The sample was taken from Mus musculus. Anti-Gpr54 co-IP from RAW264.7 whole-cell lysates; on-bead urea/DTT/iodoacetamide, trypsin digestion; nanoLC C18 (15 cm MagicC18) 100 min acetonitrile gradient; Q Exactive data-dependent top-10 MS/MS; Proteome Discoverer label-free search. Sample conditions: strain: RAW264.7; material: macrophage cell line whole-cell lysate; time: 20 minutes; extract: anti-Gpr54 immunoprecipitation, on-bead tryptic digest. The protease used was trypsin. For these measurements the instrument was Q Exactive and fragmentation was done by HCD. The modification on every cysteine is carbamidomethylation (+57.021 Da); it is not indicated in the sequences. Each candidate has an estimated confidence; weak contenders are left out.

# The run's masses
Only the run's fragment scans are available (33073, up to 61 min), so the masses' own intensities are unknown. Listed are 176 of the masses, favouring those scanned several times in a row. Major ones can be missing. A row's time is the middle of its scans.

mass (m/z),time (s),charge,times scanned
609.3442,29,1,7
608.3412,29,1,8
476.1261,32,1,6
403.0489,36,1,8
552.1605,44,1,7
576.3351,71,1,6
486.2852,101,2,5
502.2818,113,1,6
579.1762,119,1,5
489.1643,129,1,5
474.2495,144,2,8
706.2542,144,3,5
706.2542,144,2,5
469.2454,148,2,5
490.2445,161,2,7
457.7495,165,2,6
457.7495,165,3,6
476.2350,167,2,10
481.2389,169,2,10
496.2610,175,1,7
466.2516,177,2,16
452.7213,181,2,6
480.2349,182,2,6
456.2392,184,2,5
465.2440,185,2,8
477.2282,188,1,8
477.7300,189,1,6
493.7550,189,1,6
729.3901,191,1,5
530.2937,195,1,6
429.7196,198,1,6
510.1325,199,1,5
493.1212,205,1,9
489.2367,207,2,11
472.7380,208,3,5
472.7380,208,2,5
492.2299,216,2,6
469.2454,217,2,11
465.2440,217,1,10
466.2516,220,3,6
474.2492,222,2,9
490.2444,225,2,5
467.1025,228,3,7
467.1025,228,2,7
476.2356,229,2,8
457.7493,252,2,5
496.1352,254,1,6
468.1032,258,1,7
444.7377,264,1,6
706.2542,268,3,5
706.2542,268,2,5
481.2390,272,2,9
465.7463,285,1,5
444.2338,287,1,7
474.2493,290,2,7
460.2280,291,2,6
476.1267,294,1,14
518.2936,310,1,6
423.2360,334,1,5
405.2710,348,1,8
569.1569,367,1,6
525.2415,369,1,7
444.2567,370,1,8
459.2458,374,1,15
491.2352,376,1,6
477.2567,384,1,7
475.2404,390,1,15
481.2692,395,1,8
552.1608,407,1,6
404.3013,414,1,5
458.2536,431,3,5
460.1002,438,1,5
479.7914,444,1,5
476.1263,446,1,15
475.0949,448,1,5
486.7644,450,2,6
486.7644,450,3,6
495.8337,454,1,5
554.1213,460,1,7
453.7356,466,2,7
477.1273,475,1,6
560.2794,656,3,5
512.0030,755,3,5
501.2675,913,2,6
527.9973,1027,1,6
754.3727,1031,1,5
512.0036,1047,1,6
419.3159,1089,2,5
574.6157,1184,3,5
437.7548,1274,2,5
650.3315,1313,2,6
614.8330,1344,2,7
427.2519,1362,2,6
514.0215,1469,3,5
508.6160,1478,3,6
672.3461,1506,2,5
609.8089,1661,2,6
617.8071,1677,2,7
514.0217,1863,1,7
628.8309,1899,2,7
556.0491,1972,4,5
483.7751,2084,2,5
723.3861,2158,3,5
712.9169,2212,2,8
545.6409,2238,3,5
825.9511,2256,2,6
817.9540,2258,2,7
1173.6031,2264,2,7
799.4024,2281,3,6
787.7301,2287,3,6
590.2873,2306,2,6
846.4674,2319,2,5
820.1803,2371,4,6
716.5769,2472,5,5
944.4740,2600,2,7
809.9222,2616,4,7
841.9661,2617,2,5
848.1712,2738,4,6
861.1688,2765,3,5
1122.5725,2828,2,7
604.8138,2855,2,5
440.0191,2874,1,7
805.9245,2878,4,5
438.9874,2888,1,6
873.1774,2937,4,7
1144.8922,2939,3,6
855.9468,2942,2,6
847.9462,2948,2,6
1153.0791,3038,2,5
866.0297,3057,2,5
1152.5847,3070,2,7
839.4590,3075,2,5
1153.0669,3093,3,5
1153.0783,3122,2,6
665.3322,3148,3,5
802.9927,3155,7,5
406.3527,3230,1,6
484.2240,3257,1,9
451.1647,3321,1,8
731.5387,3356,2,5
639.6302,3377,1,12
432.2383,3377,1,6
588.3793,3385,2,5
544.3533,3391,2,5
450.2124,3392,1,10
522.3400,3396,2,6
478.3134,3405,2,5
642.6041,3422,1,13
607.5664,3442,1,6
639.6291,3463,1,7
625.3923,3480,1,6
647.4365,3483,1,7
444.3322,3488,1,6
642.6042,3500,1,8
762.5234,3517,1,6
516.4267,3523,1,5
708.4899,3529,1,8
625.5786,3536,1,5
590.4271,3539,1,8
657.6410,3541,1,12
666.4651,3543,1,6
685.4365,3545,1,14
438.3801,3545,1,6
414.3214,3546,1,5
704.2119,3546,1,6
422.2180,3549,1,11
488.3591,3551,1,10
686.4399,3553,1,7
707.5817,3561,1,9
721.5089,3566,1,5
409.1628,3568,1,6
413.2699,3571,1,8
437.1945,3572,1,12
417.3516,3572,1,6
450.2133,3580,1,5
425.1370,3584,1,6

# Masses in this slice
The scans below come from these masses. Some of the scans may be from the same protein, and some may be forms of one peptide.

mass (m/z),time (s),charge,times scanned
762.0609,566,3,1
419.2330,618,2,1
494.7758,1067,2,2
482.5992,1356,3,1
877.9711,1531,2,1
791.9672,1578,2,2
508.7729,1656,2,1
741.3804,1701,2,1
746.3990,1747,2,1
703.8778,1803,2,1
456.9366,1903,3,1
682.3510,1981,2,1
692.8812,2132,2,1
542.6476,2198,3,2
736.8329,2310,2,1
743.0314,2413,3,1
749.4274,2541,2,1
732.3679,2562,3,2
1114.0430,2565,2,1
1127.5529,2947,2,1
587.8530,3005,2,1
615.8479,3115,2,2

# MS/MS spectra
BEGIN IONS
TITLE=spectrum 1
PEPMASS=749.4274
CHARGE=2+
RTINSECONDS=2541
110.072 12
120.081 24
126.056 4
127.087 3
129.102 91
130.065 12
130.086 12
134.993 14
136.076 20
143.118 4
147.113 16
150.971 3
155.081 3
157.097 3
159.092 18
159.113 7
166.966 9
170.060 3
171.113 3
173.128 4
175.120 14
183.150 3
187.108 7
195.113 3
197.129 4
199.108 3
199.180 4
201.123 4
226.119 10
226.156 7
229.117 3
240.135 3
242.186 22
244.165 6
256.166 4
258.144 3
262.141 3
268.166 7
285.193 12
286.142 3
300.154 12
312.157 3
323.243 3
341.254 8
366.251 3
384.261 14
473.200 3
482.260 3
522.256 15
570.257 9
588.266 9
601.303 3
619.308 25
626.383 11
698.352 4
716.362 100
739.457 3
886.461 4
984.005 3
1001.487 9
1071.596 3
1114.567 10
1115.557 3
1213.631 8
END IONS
Candidates:
1. (+43.01)-LKVLDGIPPPYDK, 85%
Ion assignments: a1+ = 129.10, y1-NH3+ = 130.09, imm(Y) = 136.08, int(GI-CO) = 143.12, y1+ = 147.11, b1+ = 157.10, int(GI) = 171.11, int(PP) = 195.11, int(LD-CO) = 201.12, int(LD) = 229.12, y2+ = 262.14, b2-NH3+ = 268.17, b2+ = 285.19, int(LDG) = 286.14, int(KVL) = 341.25, b3-H2O+ = 366.25, b3+ = 384.26, int(PPYD) = 473.20, y4+ = 522.26, int(PPPYD) = 570.26, y5-H2O+ = 601.30, y5+ = 619.31, y6-H2O+ = 698.35, y6+ = 716.36, y8+ = 886.46, y9+ = 1001.49, y10+ = 1114.57

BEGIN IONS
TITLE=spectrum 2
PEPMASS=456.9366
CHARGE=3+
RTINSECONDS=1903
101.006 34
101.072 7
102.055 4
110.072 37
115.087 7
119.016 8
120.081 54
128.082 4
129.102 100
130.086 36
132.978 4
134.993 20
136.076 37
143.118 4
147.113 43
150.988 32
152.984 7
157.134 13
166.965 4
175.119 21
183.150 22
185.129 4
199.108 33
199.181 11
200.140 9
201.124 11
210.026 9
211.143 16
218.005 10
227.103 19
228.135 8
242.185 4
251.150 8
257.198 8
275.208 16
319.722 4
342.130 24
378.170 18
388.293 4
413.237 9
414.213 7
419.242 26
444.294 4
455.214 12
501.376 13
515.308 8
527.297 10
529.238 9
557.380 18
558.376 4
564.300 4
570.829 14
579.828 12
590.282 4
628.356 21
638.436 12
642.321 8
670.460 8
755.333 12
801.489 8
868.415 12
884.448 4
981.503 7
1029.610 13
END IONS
Candidates:
1. LPEDLYHLIKK, 99%
Ion assignments: imm(E) = 102.06, imm(H) = 110.07, y1-H2O+ = 129.10, y1-NH3+ = 130.09, imm(Y) = 136.08, y1+ = 147.11, a2+ = 183.15, b2+ = 211.14, y2-H2O+ = 257.20, y2+ = 275.21, y5++ = 319.72, int(PED) = 342.13, y3+ = 388.29, int(LYH) = 414.21, y10+++ = 419.24, b4+ = 455.21, y4+ = 501.38, y8++ = 515.31, int(LYHL) = 527.30, int(DLYH) = 529.24, y9-H2O++ = 570.83, y9++ = 579.83, y10++ = 628.36, y5+ = 638.44, int(PEDLYH) = 755.33, b7+ = 868.42, b8+ = 981.50, y8+ = 1029.61

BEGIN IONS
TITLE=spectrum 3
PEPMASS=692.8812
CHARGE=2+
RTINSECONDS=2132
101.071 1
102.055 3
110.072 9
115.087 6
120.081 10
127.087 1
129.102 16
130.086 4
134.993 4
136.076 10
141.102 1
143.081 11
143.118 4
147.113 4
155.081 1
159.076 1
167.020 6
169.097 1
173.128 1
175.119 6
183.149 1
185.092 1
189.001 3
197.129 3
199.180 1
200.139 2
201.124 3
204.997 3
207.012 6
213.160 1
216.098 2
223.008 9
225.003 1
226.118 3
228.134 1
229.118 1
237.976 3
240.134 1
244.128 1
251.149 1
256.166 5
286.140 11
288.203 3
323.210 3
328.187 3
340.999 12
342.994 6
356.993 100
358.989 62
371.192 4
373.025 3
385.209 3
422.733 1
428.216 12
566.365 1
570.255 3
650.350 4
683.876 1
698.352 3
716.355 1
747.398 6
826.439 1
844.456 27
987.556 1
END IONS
Candidates:
1. (+43.01)-VLDGIPPPYDKK, 90%
Ion assignments: a1+ = 115.09, y1-H2O+ = 129.10, y1-NH3+ = 130.09, imm(Y) = 136.08, b1+ = 143.08, y1+ = 147.11, b2+ = 256.17, int(LDG) = 286.14, b3+ = 371.19, y7++ = 422.73, b4+ = 428.22, int(PPPYD) = 570.26, y5+ = 650.35, precursor-H2O++ = 683.88, int(PPPYDK) = 698.35, y6+ = 747.40, y7-H2O+ = 826.44, y7+ = 844.46

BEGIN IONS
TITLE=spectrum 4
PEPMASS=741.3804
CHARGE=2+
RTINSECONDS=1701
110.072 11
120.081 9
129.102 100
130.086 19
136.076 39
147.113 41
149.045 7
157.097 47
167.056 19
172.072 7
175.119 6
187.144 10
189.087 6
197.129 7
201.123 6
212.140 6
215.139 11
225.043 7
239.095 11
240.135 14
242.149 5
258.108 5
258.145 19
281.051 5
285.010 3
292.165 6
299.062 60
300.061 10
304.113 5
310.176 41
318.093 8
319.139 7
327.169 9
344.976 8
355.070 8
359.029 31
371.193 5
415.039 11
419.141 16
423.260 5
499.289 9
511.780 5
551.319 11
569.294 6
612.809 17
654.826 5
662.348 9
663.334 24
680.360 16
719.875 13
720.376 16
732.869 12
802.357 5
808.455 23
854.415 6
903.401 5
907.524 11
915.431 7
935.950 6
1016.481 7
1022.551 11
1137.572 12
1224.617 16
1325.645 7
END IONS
Candidates:
1. (+43.01)-LTSDDVKEQIYK, 90%
Ion assignments: a1+ = 129.10, y1-NH3+ = 130.09, imm(Y) = 136.08, y1+ = 147.11, b1+ = 157.10, int(TS) = 189.09, b2-H2O+ = 240.14, int(QI) = 242.15, int(EQ) = 258.11, b2+ = 258.15, y2-H2O+ = 292.17, int(TSD) = 304.11, y2+ = 310.18, int(SDD) = 318.09, b3-H2O+ = 327.17, int(EQI) = 371.19, int(TSDD) = 419.14, y3+ = 423.26, int(KEQI) = 499.29, y8++ = 511.78, y4+ = 551.32, y9++ = 569.29, y10++ = 612.81, y11-NH3++ = 654.83, y5-H2O+ = 662.35, y11++ = 663.33, y5+ = 680.36, precursor-NH3++ = 732.87, y6+ = 808.46, y7+ = 907.52, y8+ = 1022.55, y9+ = 1137.57, y10+ = 1224.62

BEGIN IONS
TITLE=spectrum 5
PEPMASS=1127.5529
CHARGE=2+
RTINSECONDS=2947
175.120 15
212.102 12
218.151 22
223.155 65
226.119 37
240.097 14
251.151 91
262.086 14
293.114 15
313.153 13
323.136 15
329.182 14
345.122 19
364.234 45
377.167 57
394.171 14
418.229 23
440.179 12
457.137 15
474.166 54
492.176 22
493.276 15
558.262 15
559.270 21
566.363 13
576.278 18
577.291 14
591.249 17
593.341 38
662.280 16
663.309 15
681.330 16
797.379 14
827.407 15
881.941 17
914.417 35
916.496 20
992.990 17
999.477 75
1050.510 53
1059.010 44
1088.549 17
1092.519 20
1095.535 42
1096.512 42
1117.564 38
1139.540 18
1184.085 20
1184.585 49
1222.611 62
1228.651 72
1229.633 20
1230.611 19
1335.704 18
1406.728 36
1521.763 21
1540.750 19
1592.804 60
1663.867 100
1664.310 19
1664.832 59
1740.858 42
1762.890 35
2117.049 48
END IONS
Candidates:
1. (+43.01)-M(+15.99)ATEVAADALGEEWKGYVVR, 80%
Ion assignments: y1+ = 175.12, b2+ = 262.09, b3-H2O+ = 345.12, b4-H2O+ = 474.17, b4+ = 492.18, b5+ = 591.25, y5+ = 593.34, b6+ = 662.28, y10+ = 1222.61, y11+ = 1335.70, y12+ = 1406.73, y13+ = 1521.76, y14+ = 1592.80, y15+ = 1663.87, y16+ = 1762.89

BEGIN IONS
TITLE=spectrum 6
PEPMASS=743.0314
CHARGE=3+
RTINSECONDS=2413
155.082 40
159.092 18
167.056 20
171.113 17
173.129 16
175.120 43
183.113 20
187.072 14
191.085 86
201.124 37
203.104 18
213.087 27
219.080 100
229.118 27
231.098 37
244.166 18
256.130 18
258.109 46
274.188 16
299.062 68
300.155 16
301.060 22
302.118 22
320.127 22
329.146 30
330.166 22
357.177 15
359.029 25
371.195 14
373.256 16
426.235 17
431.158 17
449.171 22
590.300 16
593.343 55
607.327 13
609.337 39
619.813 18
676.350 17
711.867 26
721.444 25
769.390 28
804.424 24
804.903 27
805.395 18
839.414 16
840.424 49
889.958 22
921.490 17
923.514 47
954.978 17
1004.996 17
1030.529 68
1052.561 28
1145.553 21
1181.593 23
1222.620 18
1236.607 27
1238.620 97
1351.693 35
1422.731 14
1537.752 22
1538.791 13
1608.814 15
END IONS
Candidates:
1. M(+15.99)ATEVAADALGEEW(+15.99)KGYVVR, 90%
Ion assignments: b2-CH4SO+ = 155.08, imm(W) = 159.09, int(VA) = 171.11, y1+ = 175.12, int(AD) = 187.07, a2+ = 191.09, int(EV-CO) = 201.12, int(TE-CO) = 203.10, int(TE-H2O) = 213.09, b2+ = 219.08, int(EV) = 229.12, int(TE) = 231.10, b3-CH4SO+ = 256.13, int(AAD) = 258.11, y2+ = 274.19, int(EVA) = 300.16, b3-H2O+ = 302.12, b3+ = 320.13, int(AADA) = 329.15, int(TEV) = 330.17, int(VAAD) = 357.18, int(EVAA) = 371.20, y3+ = 373.26, b4-H2O+ = 431.16, b4+ = 449.17, y5+ = 593.34, y10++ = 619.81, y11++ = 676.35, y12++ = 711.87, y6+ = 721.44, y13++ = 769.39, y14++ = 804.90, y15++ = 840.42, y16++ = 889.96, y7+ = 923.51, y18++ = 1005.00, y8+ = 1052.56, y9+ = 1181.59, y10+ = 1238.62, y11+ = 1351.69, y12+ = 1422.73, y13+ = 1537.75, y14+ = 1608.81

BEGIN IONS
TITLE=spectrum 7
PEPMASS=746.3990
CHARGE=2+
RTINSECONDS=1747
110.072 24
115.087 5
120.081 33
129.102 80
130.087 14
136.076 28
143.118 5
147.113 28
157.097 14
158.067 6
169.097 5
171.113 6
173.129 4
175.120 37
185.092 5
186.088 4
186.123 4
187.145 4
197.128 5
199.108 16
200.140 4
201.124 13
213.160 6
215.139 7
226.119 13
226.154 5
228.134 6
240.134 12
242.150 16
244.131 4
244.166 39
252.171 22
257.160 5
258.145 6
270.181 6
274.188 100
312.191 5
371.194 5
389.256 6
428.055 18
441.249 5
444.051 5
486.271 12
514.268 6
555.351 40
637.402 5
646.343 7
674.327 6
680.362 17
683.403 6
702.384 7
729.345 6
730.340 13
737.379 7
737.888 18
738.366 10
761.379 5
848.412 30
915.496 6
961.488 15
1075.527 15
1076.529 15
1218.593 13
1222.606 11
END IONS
Candidates:
1. (+27.99)-KLFNLSKEDDVR, 35%
2. K(+27.99)LFNLSKEDDVR, 5%
Ion assignments under the best match: imm(F) = 120.08, a1+ = 129.10, b1+ = 157.10, int(LS-CO) = 173.13, y1+ = 175.12, int(NL-CO) = 200.14, int(LS) = 201.12, int(NL) = 228.13, int(KE-H2O) = 240.13, b2-H2O+ = 252.17, y2-NH3+ = 257.16, int(KE) = 258.15, b2+ = 270.18, y2+ = 274.19, a3+ = 389.26, b4-NH3+ = 514.27, precursor-H2O++ = 737.38, precursor-NH3++ = 737.89, y6+ = 761.38, y7+ = 848.41, y8+ = 961.49, y9+ = 1075.53, y9+ isotope = 1076.53, b10+ = 1218.59, y10+ = 1222.61

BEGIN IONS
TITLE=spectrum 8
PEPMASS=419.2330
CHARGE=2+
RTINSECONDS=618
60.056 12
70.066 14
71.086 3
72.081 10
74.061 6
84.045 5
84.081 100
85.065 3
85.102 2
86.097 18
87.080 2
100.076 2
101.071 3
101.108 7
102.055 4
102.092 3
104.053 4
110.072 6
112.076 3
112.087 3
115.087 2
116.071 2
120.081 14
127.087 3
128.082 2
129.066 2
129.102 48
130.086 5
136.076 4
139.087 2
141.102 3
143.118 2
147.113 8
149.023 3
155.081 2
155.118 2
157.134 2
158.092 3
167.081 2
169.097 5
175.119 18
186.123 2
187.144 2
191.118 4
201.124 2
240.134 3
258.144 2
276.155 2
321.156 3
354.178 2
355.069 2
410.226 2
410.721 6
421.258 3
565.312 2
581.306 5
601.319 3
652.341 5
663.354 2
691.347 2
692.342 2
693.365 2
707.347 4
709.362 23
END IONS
Candidates:
1. KGGEKYR, 90%
Ion assignments: imm(E-H2O) = 84.05, imm(K-NH3) = 84.08, a1+ = 101.11, imm(E) = 102.06, imm(R-NH3) = 112.09, imm(Y) = 136.08, y1-NH3+ = 158.09, b2-NH3+ = 169.10, y1+ = 175.12, b2+ = 186.12, y2-NH3+ = 321.16, b4-H2O+ = 354.18, precursor-H2O++ = 410.23, precursor-NH3++ = 410.72, y5+ = 652.34, y6-H2O+ = 691.35, y6-NH3+ = 692.34, y6+ = 709.36

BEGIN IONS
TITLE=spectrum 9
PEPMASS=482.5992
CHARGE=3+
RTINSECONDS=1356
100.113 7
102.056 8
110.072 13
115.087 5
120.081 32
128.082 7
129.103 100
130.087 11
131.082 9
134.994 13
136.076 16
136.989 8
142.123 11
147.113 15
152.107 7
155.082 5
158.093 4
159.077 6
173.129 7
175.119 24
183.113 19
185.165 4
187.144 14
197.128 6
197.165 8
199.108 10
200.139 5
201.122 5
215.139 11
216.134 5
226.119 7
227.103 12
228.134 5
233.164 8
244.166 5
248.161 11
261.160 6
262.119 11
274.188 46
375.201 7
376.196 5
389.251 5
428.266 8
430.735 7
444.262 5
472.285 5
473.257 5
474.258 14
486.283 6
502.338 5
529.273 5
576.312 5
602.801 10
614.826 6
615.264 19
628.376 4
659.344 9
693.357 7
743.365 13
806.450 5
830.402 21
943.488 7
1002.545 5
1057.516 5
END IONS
Candidates:
1. KLFNLSKED(-18.01)DVR, 40%
2. KLFNLSKEDD(-18.01)VR, 40%
Ion assignments under the best match: imm(E) = 102.06, imm(F) = 120.08, y1-NH3+ = 158.09, y1+ = 175.12, y2+ = 274.19, int(LFN) = 375.20, b3+ = 389.25, y9++ = 529.27, y10++ = 602.80, y5+ = 615.26, y11++ = 659.34, y6+ = 743.37, y7+ = 830.40, y8+ = 943.49, y9+ = 1057.52

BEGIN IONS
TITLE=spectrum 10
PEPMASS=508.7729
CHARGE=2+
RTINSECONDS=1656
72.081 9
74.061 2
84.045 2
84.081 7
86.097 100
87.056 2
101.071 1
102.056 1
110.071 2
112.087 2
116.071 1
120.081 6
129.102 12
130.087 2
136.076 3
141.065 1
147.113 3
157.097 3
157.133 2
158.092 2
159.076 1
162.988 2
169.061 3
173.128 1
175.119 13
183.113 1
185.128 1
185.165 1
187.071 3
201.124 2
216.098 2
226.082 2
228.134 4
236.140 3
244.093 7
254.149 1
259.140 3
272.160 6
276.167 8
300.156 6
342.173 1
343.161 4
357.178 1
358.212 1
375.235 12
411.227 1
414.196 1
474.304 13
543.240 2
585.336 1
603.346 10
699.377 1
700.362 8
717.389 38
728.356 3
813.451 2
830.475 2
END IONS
Candidates:
1. (+27.99)-SAINEVVTR, 90%
Ion assignments: imm(V) = 72.08, imm(T) = 74.06, imm(E-H2O) = 84.05, imm(L/I) = 86.10, imm(N) = 87.06, imm(E) = 102.06, imm(R-NH3) = 112.09, int(AI-CO) = 157.13, y1-NH3+ = 158.09, a2+ = 159.08, b2-H2O+ = 169.06, int(VT-CO) = 173.13, y1+ = 175.12, int(VT-H2O) = 183.11, int(AI) = 185.13, b2+ = 187.07, int(VT) = 201.12, int(NE-CO) = 216.10, int(NE-H2O) = 226.08, int(IN) = 228.13, int(NE) = 244.09, y2-NH3+ = 259.14, a3+ = 272.16, y2+ = 276.17, b3+ = 300.16, int(NEV) = 343.16, int(INE) = 357.18, y3-NH3+ = 358.21, y3+ = 375.24, b4+ = 414.20, y4+ = 474.30, b5+ = 543.24, y5-H2O+ = 585.34, y5+ = 603.35, y6-H2O+ = 699.38, y6-NH3+ = 700.36, y6+ = 717.39, y7-NH3+ = 813.45, y7+ = 830.48

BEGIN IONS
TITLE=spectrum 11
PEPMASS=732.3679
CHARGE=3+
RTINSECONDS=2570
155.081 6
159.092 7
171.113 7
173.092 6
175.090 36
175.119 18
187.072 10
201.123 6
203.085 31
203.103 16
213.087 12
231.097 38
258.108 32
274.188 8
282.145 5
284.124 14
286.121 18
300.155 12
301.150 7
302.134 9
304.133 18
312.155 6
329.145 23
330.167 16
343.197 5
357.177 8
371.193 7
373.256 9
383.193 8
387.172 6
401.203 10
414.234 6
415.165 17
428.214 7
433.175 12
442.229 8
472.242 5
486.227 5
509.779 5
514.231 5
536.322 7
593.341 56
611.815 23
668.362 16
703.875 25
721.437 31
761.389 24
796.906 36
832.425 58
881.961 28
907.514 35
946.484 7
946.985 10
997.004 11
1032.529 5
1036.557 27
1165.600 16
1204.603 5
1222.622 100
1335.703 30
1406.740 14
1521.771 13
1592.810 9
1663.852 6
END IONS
Compared with scan 6, this peptide measures about 31.99 Da lighter. Recurring here: that scan's y1+, y2+, y3+, y5+ and y6+.
Candidates:
1. MATEVAADALGEEWKGYVVR, 99%
Ion assignments: int(AT-H2O) = 155.08, imm(W) = 159.09, int(VA) = 171.11, int(AT) = 173.09, a2+ = 175.09, y1+ = 175.12, int(AD) = 187.07, b2+ = 203.09, int(TE-CO) = 203.10, int(TE-H2O) = 213.09, int(TE) = 231.10, int(AAD) = 258.11, y2+ = 274.19, int(EVA-H2O) = 282.15, int(ATE-H2O) = 284.12, b3-H2O+ = 286.12, int(EVA) = 300.16, int(ATE) = 302.13, b3+ = 304.13, int(TEV-H2O) = 312.16, int(AADA) = 329.15, int(TEV) = 330.17, int(VAAD) = 357.18, int(EVAA) = 371.19, y3+ = 373.26, int(ATEV) = 401.20, b4-H2O+ = 415.17, b4+ = 433.18, y8-H2O++ = 509.78, b5-H2O+ = 514.23, y4+ = 536.32, y5+ = 593.34, y10++ = 611.82, y11++ = 668.36, y12++ = 703.88, y6+ = 721.44, y13++ = 761.39, y14++ = 796.91, y15++ = 832.43, y16++ = 881.96, y7+ = 907.51, y17++ = 946.48, y17++ isotope = 946.99, y18++ = 997.00, y19++ = 1032.53, y8+ = 1036.56, y9+ = 1165.60, y10-H2O+ = 1204.60, y10+ = 1222.62, y11+ = 1335.70, y12+ = 1406.74, y13+ = 1521.77, y14+ = 1592.81, y15+ = 1663.85

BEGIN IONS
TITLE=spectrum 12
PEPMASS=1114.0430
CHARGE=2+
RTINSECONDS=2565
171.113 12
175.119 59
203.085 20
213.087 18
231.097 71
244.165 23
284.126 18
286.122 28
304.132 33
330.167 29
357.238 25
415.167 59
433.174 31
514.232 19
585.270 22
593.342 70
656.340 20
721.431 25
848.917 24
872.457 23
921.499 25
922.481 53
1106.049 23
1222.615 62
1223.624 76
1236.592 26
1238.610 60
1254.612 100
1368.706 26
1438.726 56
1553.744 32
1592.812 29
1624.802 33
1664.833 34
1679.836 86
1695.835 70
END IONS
Compared with scan 11, the neutral mass is about 31.99 Da heavier. Shared peaks include scan 11's b2+, b3+, b4+, y1+, y5+ and y6+. Moved by the same mass: that scan's y10+ to 1254.61, y12+ to 1438.73, y13+ to 1553.74, y14+ to 1624.80, y15+ to 1695.84.
Candidates:
1. MATEVAADALGEEW(+31.99)KGYVVR, 85%
Ion assignments: int(VA) = 171.11, y1+ = 175.12, b2+ = 203.09, int(TE-H2O) = 213.09, int(TE) = 231.10, b3-H2O+ = 286.12, b3+ = 304.13, int(TEV) = 330.17, b4-H2O+ = 415.17, b4+ = 433.17, b5-H2O+ = 514.23, b6-H2O+ = 585.27, y5+ = 593.34, y6+ = 721.43, y7-NH3+ = 922.48, y10-H2O+ = 1236.59, y10+ = 1254.61, y12+ = 1438.73, y13+ = 1553.74, y14+ = 1624.80, y15+ = 1695.84

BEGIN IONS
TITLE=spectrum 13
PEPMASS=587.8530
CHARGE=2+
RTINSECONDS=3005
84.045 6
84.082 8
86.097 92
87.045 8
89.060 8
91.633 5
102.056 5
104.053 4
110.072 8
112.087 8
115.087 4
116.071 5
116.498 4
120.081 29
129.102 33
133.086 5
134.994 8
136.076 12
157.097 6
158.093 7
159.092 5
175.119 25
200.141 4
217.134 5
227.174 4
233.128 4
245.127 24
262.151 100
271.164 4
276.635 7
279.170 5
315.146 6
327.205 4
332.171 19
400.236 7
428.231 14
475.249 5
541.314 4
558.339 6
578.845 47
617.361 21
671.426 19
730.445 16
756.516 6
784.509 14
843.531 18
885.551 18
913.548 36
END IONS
Candidates:
1. (+27.99)-FRLILIESR, 85%
Ion assignments: imm(E-H2O) = 84.05, imm(L/I) = 86.10, imm(E) = 102.06, imm(R-NH3) = 112.09, imm(F) = 120.08, y1-NH3+ = 158.09, y1+ = 175.12, int(LI) = 227.17, y2-NH3+ = 245.13, y2+ = 262.15, b2-NH3+ = 315.15, b2+ = 332.17, b3-NH3+ = 428.23, b4-NH3+ = 541.31, b4+ = 558.34, precursor-H2O++ = 578.85, y5+ = 617.36, b5+ = 671.43, y6+ = 730.45, a6+ = 756.52, b6+ = 784.51, y7+ = 843.53, a7+ = 885.55, b7+ = 913.55

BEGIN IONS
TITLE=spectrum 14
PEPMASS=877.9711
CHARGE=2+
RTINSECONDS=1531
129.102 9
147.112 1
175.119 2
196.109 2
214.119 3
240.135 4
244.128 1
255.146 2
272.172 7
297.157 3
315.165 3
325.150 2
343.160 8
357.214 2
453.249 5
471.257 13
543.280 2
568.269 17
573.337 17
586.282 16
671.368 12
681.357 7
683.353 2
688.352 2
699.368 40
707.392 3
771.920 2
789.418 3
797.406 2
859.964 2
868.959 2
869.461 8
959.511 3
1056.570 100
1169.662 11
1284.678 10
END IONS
Candidates:
1. (+27.99)-KGEKDIPGLTDTTVPR, 80%
Ion assignments: a1+ = 129.10, y1+ = 175.12, b2-H2O+ = 196.11, b2+ = 214.12, int(KD) = 244.13, y2-NH3+ = 255.15, y2+ = 272.17, a3+ = 315.17, b3-H2O+ = 325.15, b3+ = 343.16, int(KDI) = 357.21, b4-H2O+ = 453.25, b4+ = 471.26, b5-H2O+ = 568.27, y5+ = 573.34, b5+ = 586.28, b6-H2O+ = 681.36, y6+ = 688.35, b6+ = 699.37, y7+ = 789.42, precursor-H2O++ = 868.96, precursor-NH3++ = 869.46, y9+ = 959.51, y10+ = 1056.57, y11+ = 1169.66, y12+ = 1284.68

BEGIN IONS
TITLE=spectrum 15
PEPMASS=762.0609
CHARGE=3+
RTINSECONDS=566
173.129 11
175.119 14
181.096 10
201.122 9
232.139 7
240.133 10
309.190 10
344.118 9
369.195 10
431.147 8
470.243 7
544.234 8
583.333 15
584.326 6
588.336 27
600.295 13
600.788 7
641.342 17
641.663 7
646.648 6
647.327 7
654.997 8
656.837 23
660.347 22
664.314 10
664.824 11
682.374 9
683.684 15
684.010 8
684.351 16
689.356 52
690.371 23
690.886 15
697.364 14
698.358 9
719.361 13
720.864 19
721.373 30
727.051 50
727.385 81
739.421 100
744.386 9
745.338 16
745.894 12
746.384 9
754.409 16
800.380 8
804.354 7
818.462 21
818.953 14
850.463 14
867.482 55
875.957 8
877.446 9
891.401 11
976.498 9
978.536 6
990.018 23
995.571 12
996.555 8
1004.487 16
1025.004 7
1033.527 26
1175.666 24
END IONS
Candidates: none found

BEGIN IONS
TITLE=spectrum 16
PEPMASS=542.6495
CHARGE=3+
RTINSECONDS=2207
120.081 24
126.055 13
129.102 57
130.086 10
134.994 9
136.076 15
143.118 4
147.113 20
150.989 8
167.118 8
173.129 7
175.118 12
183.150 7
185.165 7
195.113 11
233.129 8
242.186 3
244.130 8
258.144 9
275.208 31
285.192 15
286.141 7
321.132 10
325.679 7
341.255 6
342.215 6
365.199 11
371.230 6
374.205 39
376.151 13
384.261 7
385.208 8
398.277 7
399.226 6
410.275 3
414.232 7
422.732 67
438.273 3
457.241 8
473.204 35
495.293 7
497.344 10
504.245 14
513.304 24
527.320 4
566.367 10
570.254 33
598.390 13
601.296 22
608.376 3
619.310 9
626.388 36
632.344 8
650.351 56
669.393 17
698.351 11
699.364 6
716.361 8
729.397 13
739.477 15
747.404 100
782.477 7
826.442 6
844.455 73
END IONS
Relative to scan 1, the neutral mass is about 128.09 Da heavier. Recurring here: scan 1's b2+, b3+ and y1+. Moved by the same mass: scan 1's y4+ to 650.35 (y5+ here), y5+ to 747.40 (y6+ here), y6+ to 844.46 (y7+ here).
Candidates:
1. (+43.01)-LKVLDGIPPPYDKK, 90%
Ion assignments: a1+ = 129.10, y1-NH3+ = 130.09, imm(Y) = 136.08, y1+ = 147.11, int(PP-CO) = 167.12, int(PP) = 195.11, int(DK) = 244.13, y2+ = 275.21, b2+ = 285.19, int(LDG) = 286.14, y5++ = 325.68, int(KVL) = 341.26, y6-H2O++ = 365.20, y6++ = 374.21, int(PYD) = 376.15, b3+ = 384.26, int(VLDG) = 385.21, int(LDGI) = 399.23, y7++ = 422.73, int(PPYD) = 473.20, b4+ = 497.34, int(PYDK) = 504.25, int(PPPYD) = 570.25, int(PPYDK) = 601.30, y5-H2O+ = 632.34, y5+ = 650.35, b6+ = 669.39, int(PPPYDK) = 698.35, y6-H2O+ = 729.40, y6+ = 747.40, b7+ = 782.48, y7-H2O+ = 826.44, y7+ = 844.46

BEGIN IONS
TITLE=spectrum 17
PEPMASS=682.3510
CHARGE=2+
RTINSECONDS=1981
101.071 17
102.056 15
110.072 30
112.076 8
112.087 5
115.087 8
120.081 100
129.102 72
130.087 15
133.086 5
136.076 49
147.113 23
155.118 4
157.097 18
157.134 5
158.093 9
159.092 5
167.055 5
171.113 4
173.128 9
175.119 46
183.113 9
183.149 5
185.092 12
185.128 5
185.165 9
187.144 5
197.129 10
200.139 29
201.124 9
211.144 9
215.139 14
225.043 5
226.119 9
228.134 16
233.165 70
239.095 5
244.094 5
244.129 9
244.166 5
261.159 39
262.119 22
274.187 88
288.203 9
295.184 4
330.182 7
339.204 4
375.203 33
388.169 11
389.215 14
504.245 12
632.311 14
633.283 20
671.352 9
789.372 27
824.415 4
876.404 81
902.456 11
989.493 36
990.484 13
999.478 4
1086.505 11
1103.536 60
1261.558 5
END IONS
Candidates:
1. LFNLSK(+27.99)EDDVR, 90%
Ion assignments: imm(E) = 102.06, imm(R-NH3) = 112.09, imm(F) = 120.08, y1-NH3+ = 158.09, int(LS-CO) = 173.13, y1+ = 175.12, int(LS-H2O) = 183.11, int(NL-CO) = 200.14, int(LS) = 201.12, int(SK(+27.99)-H2O) = 226.12, int(NL) = 228.13, a2+ = 233.17, int(SK(+27.99)) = 244.13, b2+ = 261.16, int(FN) = 262.12, y2+ = 274.19, b3+ = 375.20, y3+ = 389.22, y4+ = 504.25, y5+ = 633.28, y6+ = 789.37, y7+ = 876.40, y8+ = 989.49, y9-NH3+ = 1086.51, y9+ = 1103.54

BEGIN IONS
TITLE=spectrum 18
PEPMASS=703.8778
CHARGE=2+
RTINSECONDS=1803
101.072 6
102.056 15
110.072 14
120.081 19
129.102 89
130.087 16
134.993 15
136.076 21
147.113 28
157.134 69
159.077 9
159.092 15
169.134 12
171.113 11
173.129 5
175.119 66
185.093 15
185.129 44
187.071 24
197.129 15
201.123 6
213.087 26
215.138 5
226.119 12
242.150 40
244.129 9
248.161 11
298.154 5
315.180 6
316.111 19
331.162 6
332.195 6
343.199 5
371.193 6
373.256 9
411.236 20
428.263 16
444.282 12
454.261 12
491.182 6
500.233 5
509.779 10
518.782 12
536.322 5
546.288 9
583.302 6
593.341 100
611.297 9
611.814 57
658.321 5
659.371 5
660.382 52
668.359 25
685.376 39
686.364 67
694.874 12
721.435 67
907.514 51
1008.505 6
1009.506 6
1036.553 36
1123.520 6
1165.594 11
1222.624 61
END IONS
Relative to scan 11, this peptide measures about 788.34 Da lighter. Recurring here: that scan's y5+, y6+, y7+, y8+, y9+, y10+, y10++ and y11++.
Candidates:
1. ALGEEWKGYVVR, 99%
Ion assignments: imm(E) = 102.06, imm(Y) = 136.08, a2+ = 157.13, int(GE-CO) = 159.08, imm(W) = 159.09, int(LG) = 171.11, y1+ = 175.12, b2+ = 185.13, int(GE) = 187.07, b3+ = 242.15, int(WK) = 315.18, a4+ = 343.20, b4+ = 371.19, y3+ = 373.26, y7++ = 454.26, b5+ = 500.23, y8-H2O++ = 509.78, y8++ = 518.78, y4+ = 536.32, y9++ = 583.30, y5+ = 593.34, y10++ = 611.81, y11++ = 668.36, precursor-H2O++ = 694.87, y6+ = 721.44, y7+ = 907.51, y8+ = 1036.55, y9+ = 1165.59, y10+ = 1222.62

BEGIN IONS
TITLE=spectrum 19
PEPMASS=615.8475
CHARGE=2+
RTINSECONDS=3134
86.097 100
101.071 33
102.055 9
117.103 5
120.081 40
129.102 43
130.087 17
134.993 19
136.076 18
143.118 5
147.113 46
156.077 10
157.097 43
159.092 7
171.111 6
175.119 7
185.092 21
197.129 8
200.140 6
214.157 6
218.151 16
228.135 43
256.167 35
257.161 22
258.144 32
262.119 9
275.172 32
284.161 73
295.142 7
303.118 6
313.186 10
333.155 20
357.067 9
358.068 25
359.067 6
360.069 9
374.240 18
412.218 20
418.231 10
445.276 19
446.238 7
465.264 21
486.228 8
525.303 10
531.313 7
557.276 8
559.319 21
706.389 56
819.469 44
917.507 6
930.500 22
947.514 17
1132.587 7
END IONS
Candidates:
1. (+27.99)-GVVQLFNAVQK, 85%
Ion assignments: imm(L/I) = 86.10, imm(Q) = 101.07, imm(F) = 120.08, y1-H2O+ = 129.10, y1-NH3+ = 130.09, int(AV-CO) = 143.12, y1+ = 147.11, a2+ = 157.10, int(AV) = 171.11, b2+ = 185.09, int(VQ-CO) = 200.14, int(VQ) = 228.14, a3+ = 256.17, y2-H2O+ = 257.16, y2-NH3+ = 258.14, int(FN) = 262.12, y2+ = 275.17, b3+ = 284.16, int(FNA) = 333.16, y3+ = 374.24, b4+ = 412.22, y4+ = 445.28, int(LFNA) = 446.24, b5+ = 525.30, y5+ = 559.32, y6+ = 706.39, y7+ = 819.47, y8-NH3+ = 930.50

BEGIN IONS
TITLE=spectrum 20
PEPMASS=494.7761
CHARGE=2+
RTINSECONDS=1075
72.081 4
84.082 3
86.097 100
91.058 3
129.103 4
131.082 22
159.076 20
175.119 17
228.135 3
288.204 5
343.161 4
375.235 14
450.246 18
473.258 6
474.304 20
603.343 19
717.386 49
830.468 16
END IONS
Relative to scan 10, the neutral mass is about 27.99 Da lighter. The peaks in common include scan 10's y1+, y3+, y4+, y5+, y6+ and y7+. Moved by the same mass: scan 10's b2+ to 159.08.
Candidates:
1. SAINEVVTR, 99%
Ion assignments: imm(V) = 72.08, imm(L/I) = 86.10, a2+ = 131.08, b2+ = 159.08, y1+ = 175.12, int(IN) = 228.14, int(NEV) = 343.16, y3+ = 375.24, y4+ = 474.30, y5+ = 603.34, y6+ = 717.39, y7+ = 830.47

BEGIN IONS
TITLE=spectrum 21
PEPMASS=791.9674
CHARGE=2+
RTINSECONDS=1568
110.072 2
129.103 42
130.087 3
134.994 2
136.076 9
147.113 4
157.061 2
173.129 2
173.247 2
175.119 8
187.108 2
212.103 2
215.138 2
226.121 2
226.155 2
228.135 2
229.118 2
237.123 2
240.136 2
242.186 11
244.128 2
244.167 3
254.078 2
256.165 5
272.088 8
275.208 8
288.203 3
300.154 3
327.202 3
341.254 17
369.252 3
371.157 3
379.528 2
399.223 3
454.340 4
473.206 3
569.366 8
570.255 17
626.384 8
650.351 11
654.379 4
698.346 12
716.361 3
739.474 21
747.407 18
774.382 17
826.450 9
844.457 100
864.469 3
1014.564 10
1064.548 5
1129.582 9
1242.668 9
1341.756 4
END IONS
Relative to scan 16, this peptide measures about 43.01 Da lighter. The peaks in common include that scan's y1+, y2+, y5+, y6+ and y7+. Shifted by that mass: that scan's b2+ to 242.19, b3+ to 341.25, b4+ to 454.34, b6+ to 626.38, b7+ to 739.47.
Candidates:
1. LKVLDGIPPPYDKK, 99%
Ion assignments: y1-H2O+ = 129.10, y1-NH3+ = 130.09, imm(Y) = 136.08, y1+ = 147.11, int(LD) = 229.12, b2+ = 242.19, int(DK) = 244.13, y2+ = 275.21, b3+ = 341.25, int(LDGI) = 399.22, b4+ = 454.34, int(PPYD) = 473.21, b5+ = 569.37, int(PPPYD) = 570.26, b6+ = 626.38, y5+ = 650.35, int(PPPYDK) = 698.35, b7+ = 739.47, y6+ = 747.41, y7-H2O+ = 826.45, y7+ = 844.46, y9+ = 1014.56, y10+ = 1129.58, y11+ = 1242.67, y12+ = 1341.76

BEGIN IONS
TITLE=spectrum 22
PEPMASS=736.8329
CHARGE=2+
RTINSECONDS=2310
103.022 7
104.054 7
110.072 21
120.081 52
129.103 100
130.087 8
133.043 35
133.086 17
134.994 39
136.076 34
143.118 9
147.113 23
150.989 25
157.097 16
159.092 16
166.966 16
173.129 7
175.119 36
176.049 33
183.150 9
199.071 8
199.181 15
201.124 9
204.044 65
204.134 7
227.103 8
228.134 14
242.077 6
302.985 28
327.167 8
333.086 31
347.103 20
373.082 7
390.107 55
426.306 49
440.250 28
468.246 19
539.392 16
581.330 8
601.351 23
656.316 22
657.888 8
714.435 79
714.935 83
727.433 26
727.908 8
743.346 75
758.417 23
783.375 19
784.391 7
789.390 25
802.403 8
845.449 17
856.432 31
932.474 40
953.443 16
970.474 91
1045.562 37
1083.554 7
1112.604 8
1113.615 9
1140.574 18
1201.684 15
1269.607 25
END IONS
Candidates:
1. (+43.01)-CEGINISGNFYR, 90%
Ion assignments: imm(F) = 120.08, imm(C(cam)) = 133.04, imm(Y) = 136.08, y1+ = 175.12, a1+ = 176.05, b1+ = 204.04, b2+ = 333.09, b3+ = 390.11, y5+ = 656.32, y6+ = 743.35, y7+ = 856.43, y8-NH3+ = 953.44, y8+ = 970.47, y9+ = 1083.55, y10+ = 1140.57, y11+ = 1269.61

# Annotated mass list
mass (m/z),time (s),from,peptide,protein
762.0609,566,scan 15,unassigned,-
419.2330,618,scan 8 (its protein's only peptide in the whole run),KGGEKYR,Dbpht2 (rests on one peptide)
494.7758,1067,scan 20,SAINEVVTR,Rpl31
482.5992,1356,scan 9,KLFNLSKED(-18.01)DVR (site uncertain),Rps6
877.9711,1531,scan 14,(+27.99)-KGEKDIPGLTDTTVPR (uncertain),"Rps6, if the peptide is right"
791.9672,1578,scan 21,LKVLDGIPPPYDKK,Rpl13a
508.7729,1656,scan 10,(+27.99)-SAINEVVTR,Rpl31
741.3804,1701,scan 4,(+43.01)-LTSDDVKEQIYK,Rps13
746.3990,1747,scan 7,(+27.99)-KLFNLSKEDDVR (only a guess),"Rps6, if the peptide is right"
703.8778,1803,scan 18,ALGEEWKGYVVR,Rps6
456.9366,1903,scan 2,LPEDLYHLIKK,Rps13
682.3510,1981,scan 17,LFNLSK(+27.99)EDDVR,Rps6
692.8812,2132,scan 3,(+43.01)-VLDGIPPPYDKK,Rpl13a
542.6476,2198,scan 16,(+43.01)-LKVLDGIPPPYDKK,Rpl13a
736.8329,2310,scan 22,(+43.01)-CEGINISGNFYR,Rpl13a
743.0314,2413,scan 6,M(+15.99)ATEVAADALGEEW(+15.99)KGYVVR,Rps6
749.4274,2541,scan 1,(+43.01)-LKVLDGIPPPYDK,Rpl13a
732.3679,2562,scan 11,MATEVAADALGEEWKGYVVR,Rps6
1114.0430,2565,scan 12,MATEVAADALGEEW(+31.99)KGYVVR,Rps6
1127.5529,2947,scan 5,(+43.01)-M(+15.99)ATEVAADALGEEWKGYVVR (uncertain),"Rps6, if the peptide is right"
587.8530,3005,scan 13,(+27.99)-FRLILIESR,Rps13
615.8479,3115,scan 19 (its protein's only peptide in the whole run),(+27.99)-GVVQLFNAVQK,Rrp15 (rests on one peptide)

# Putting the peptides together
- Scans 1, 3, 16, 21 and 22: 4 peptides of Large ribosomal subunit protein uL13 (Rpl13a, P19253). These scans cover residues 38-49 and 102-115 of its 203 residues.
- Scans 2, 4 and 13: 3 peptides of Small ribosomal subunit protein uS15 (Rps13, P62301). These scans cover residues 28-39, 84-94 and 113-121 of its 151 residues.
- Scans 6, 9, 11, 12, 17 and 18: 4 peptides of Small ribosomal subunit protein eS6 (Rps6, P62754). These scans cover residues 32-51 and 143-154 of its 249 residues. Scans 5, 7 and 14 may belong here too.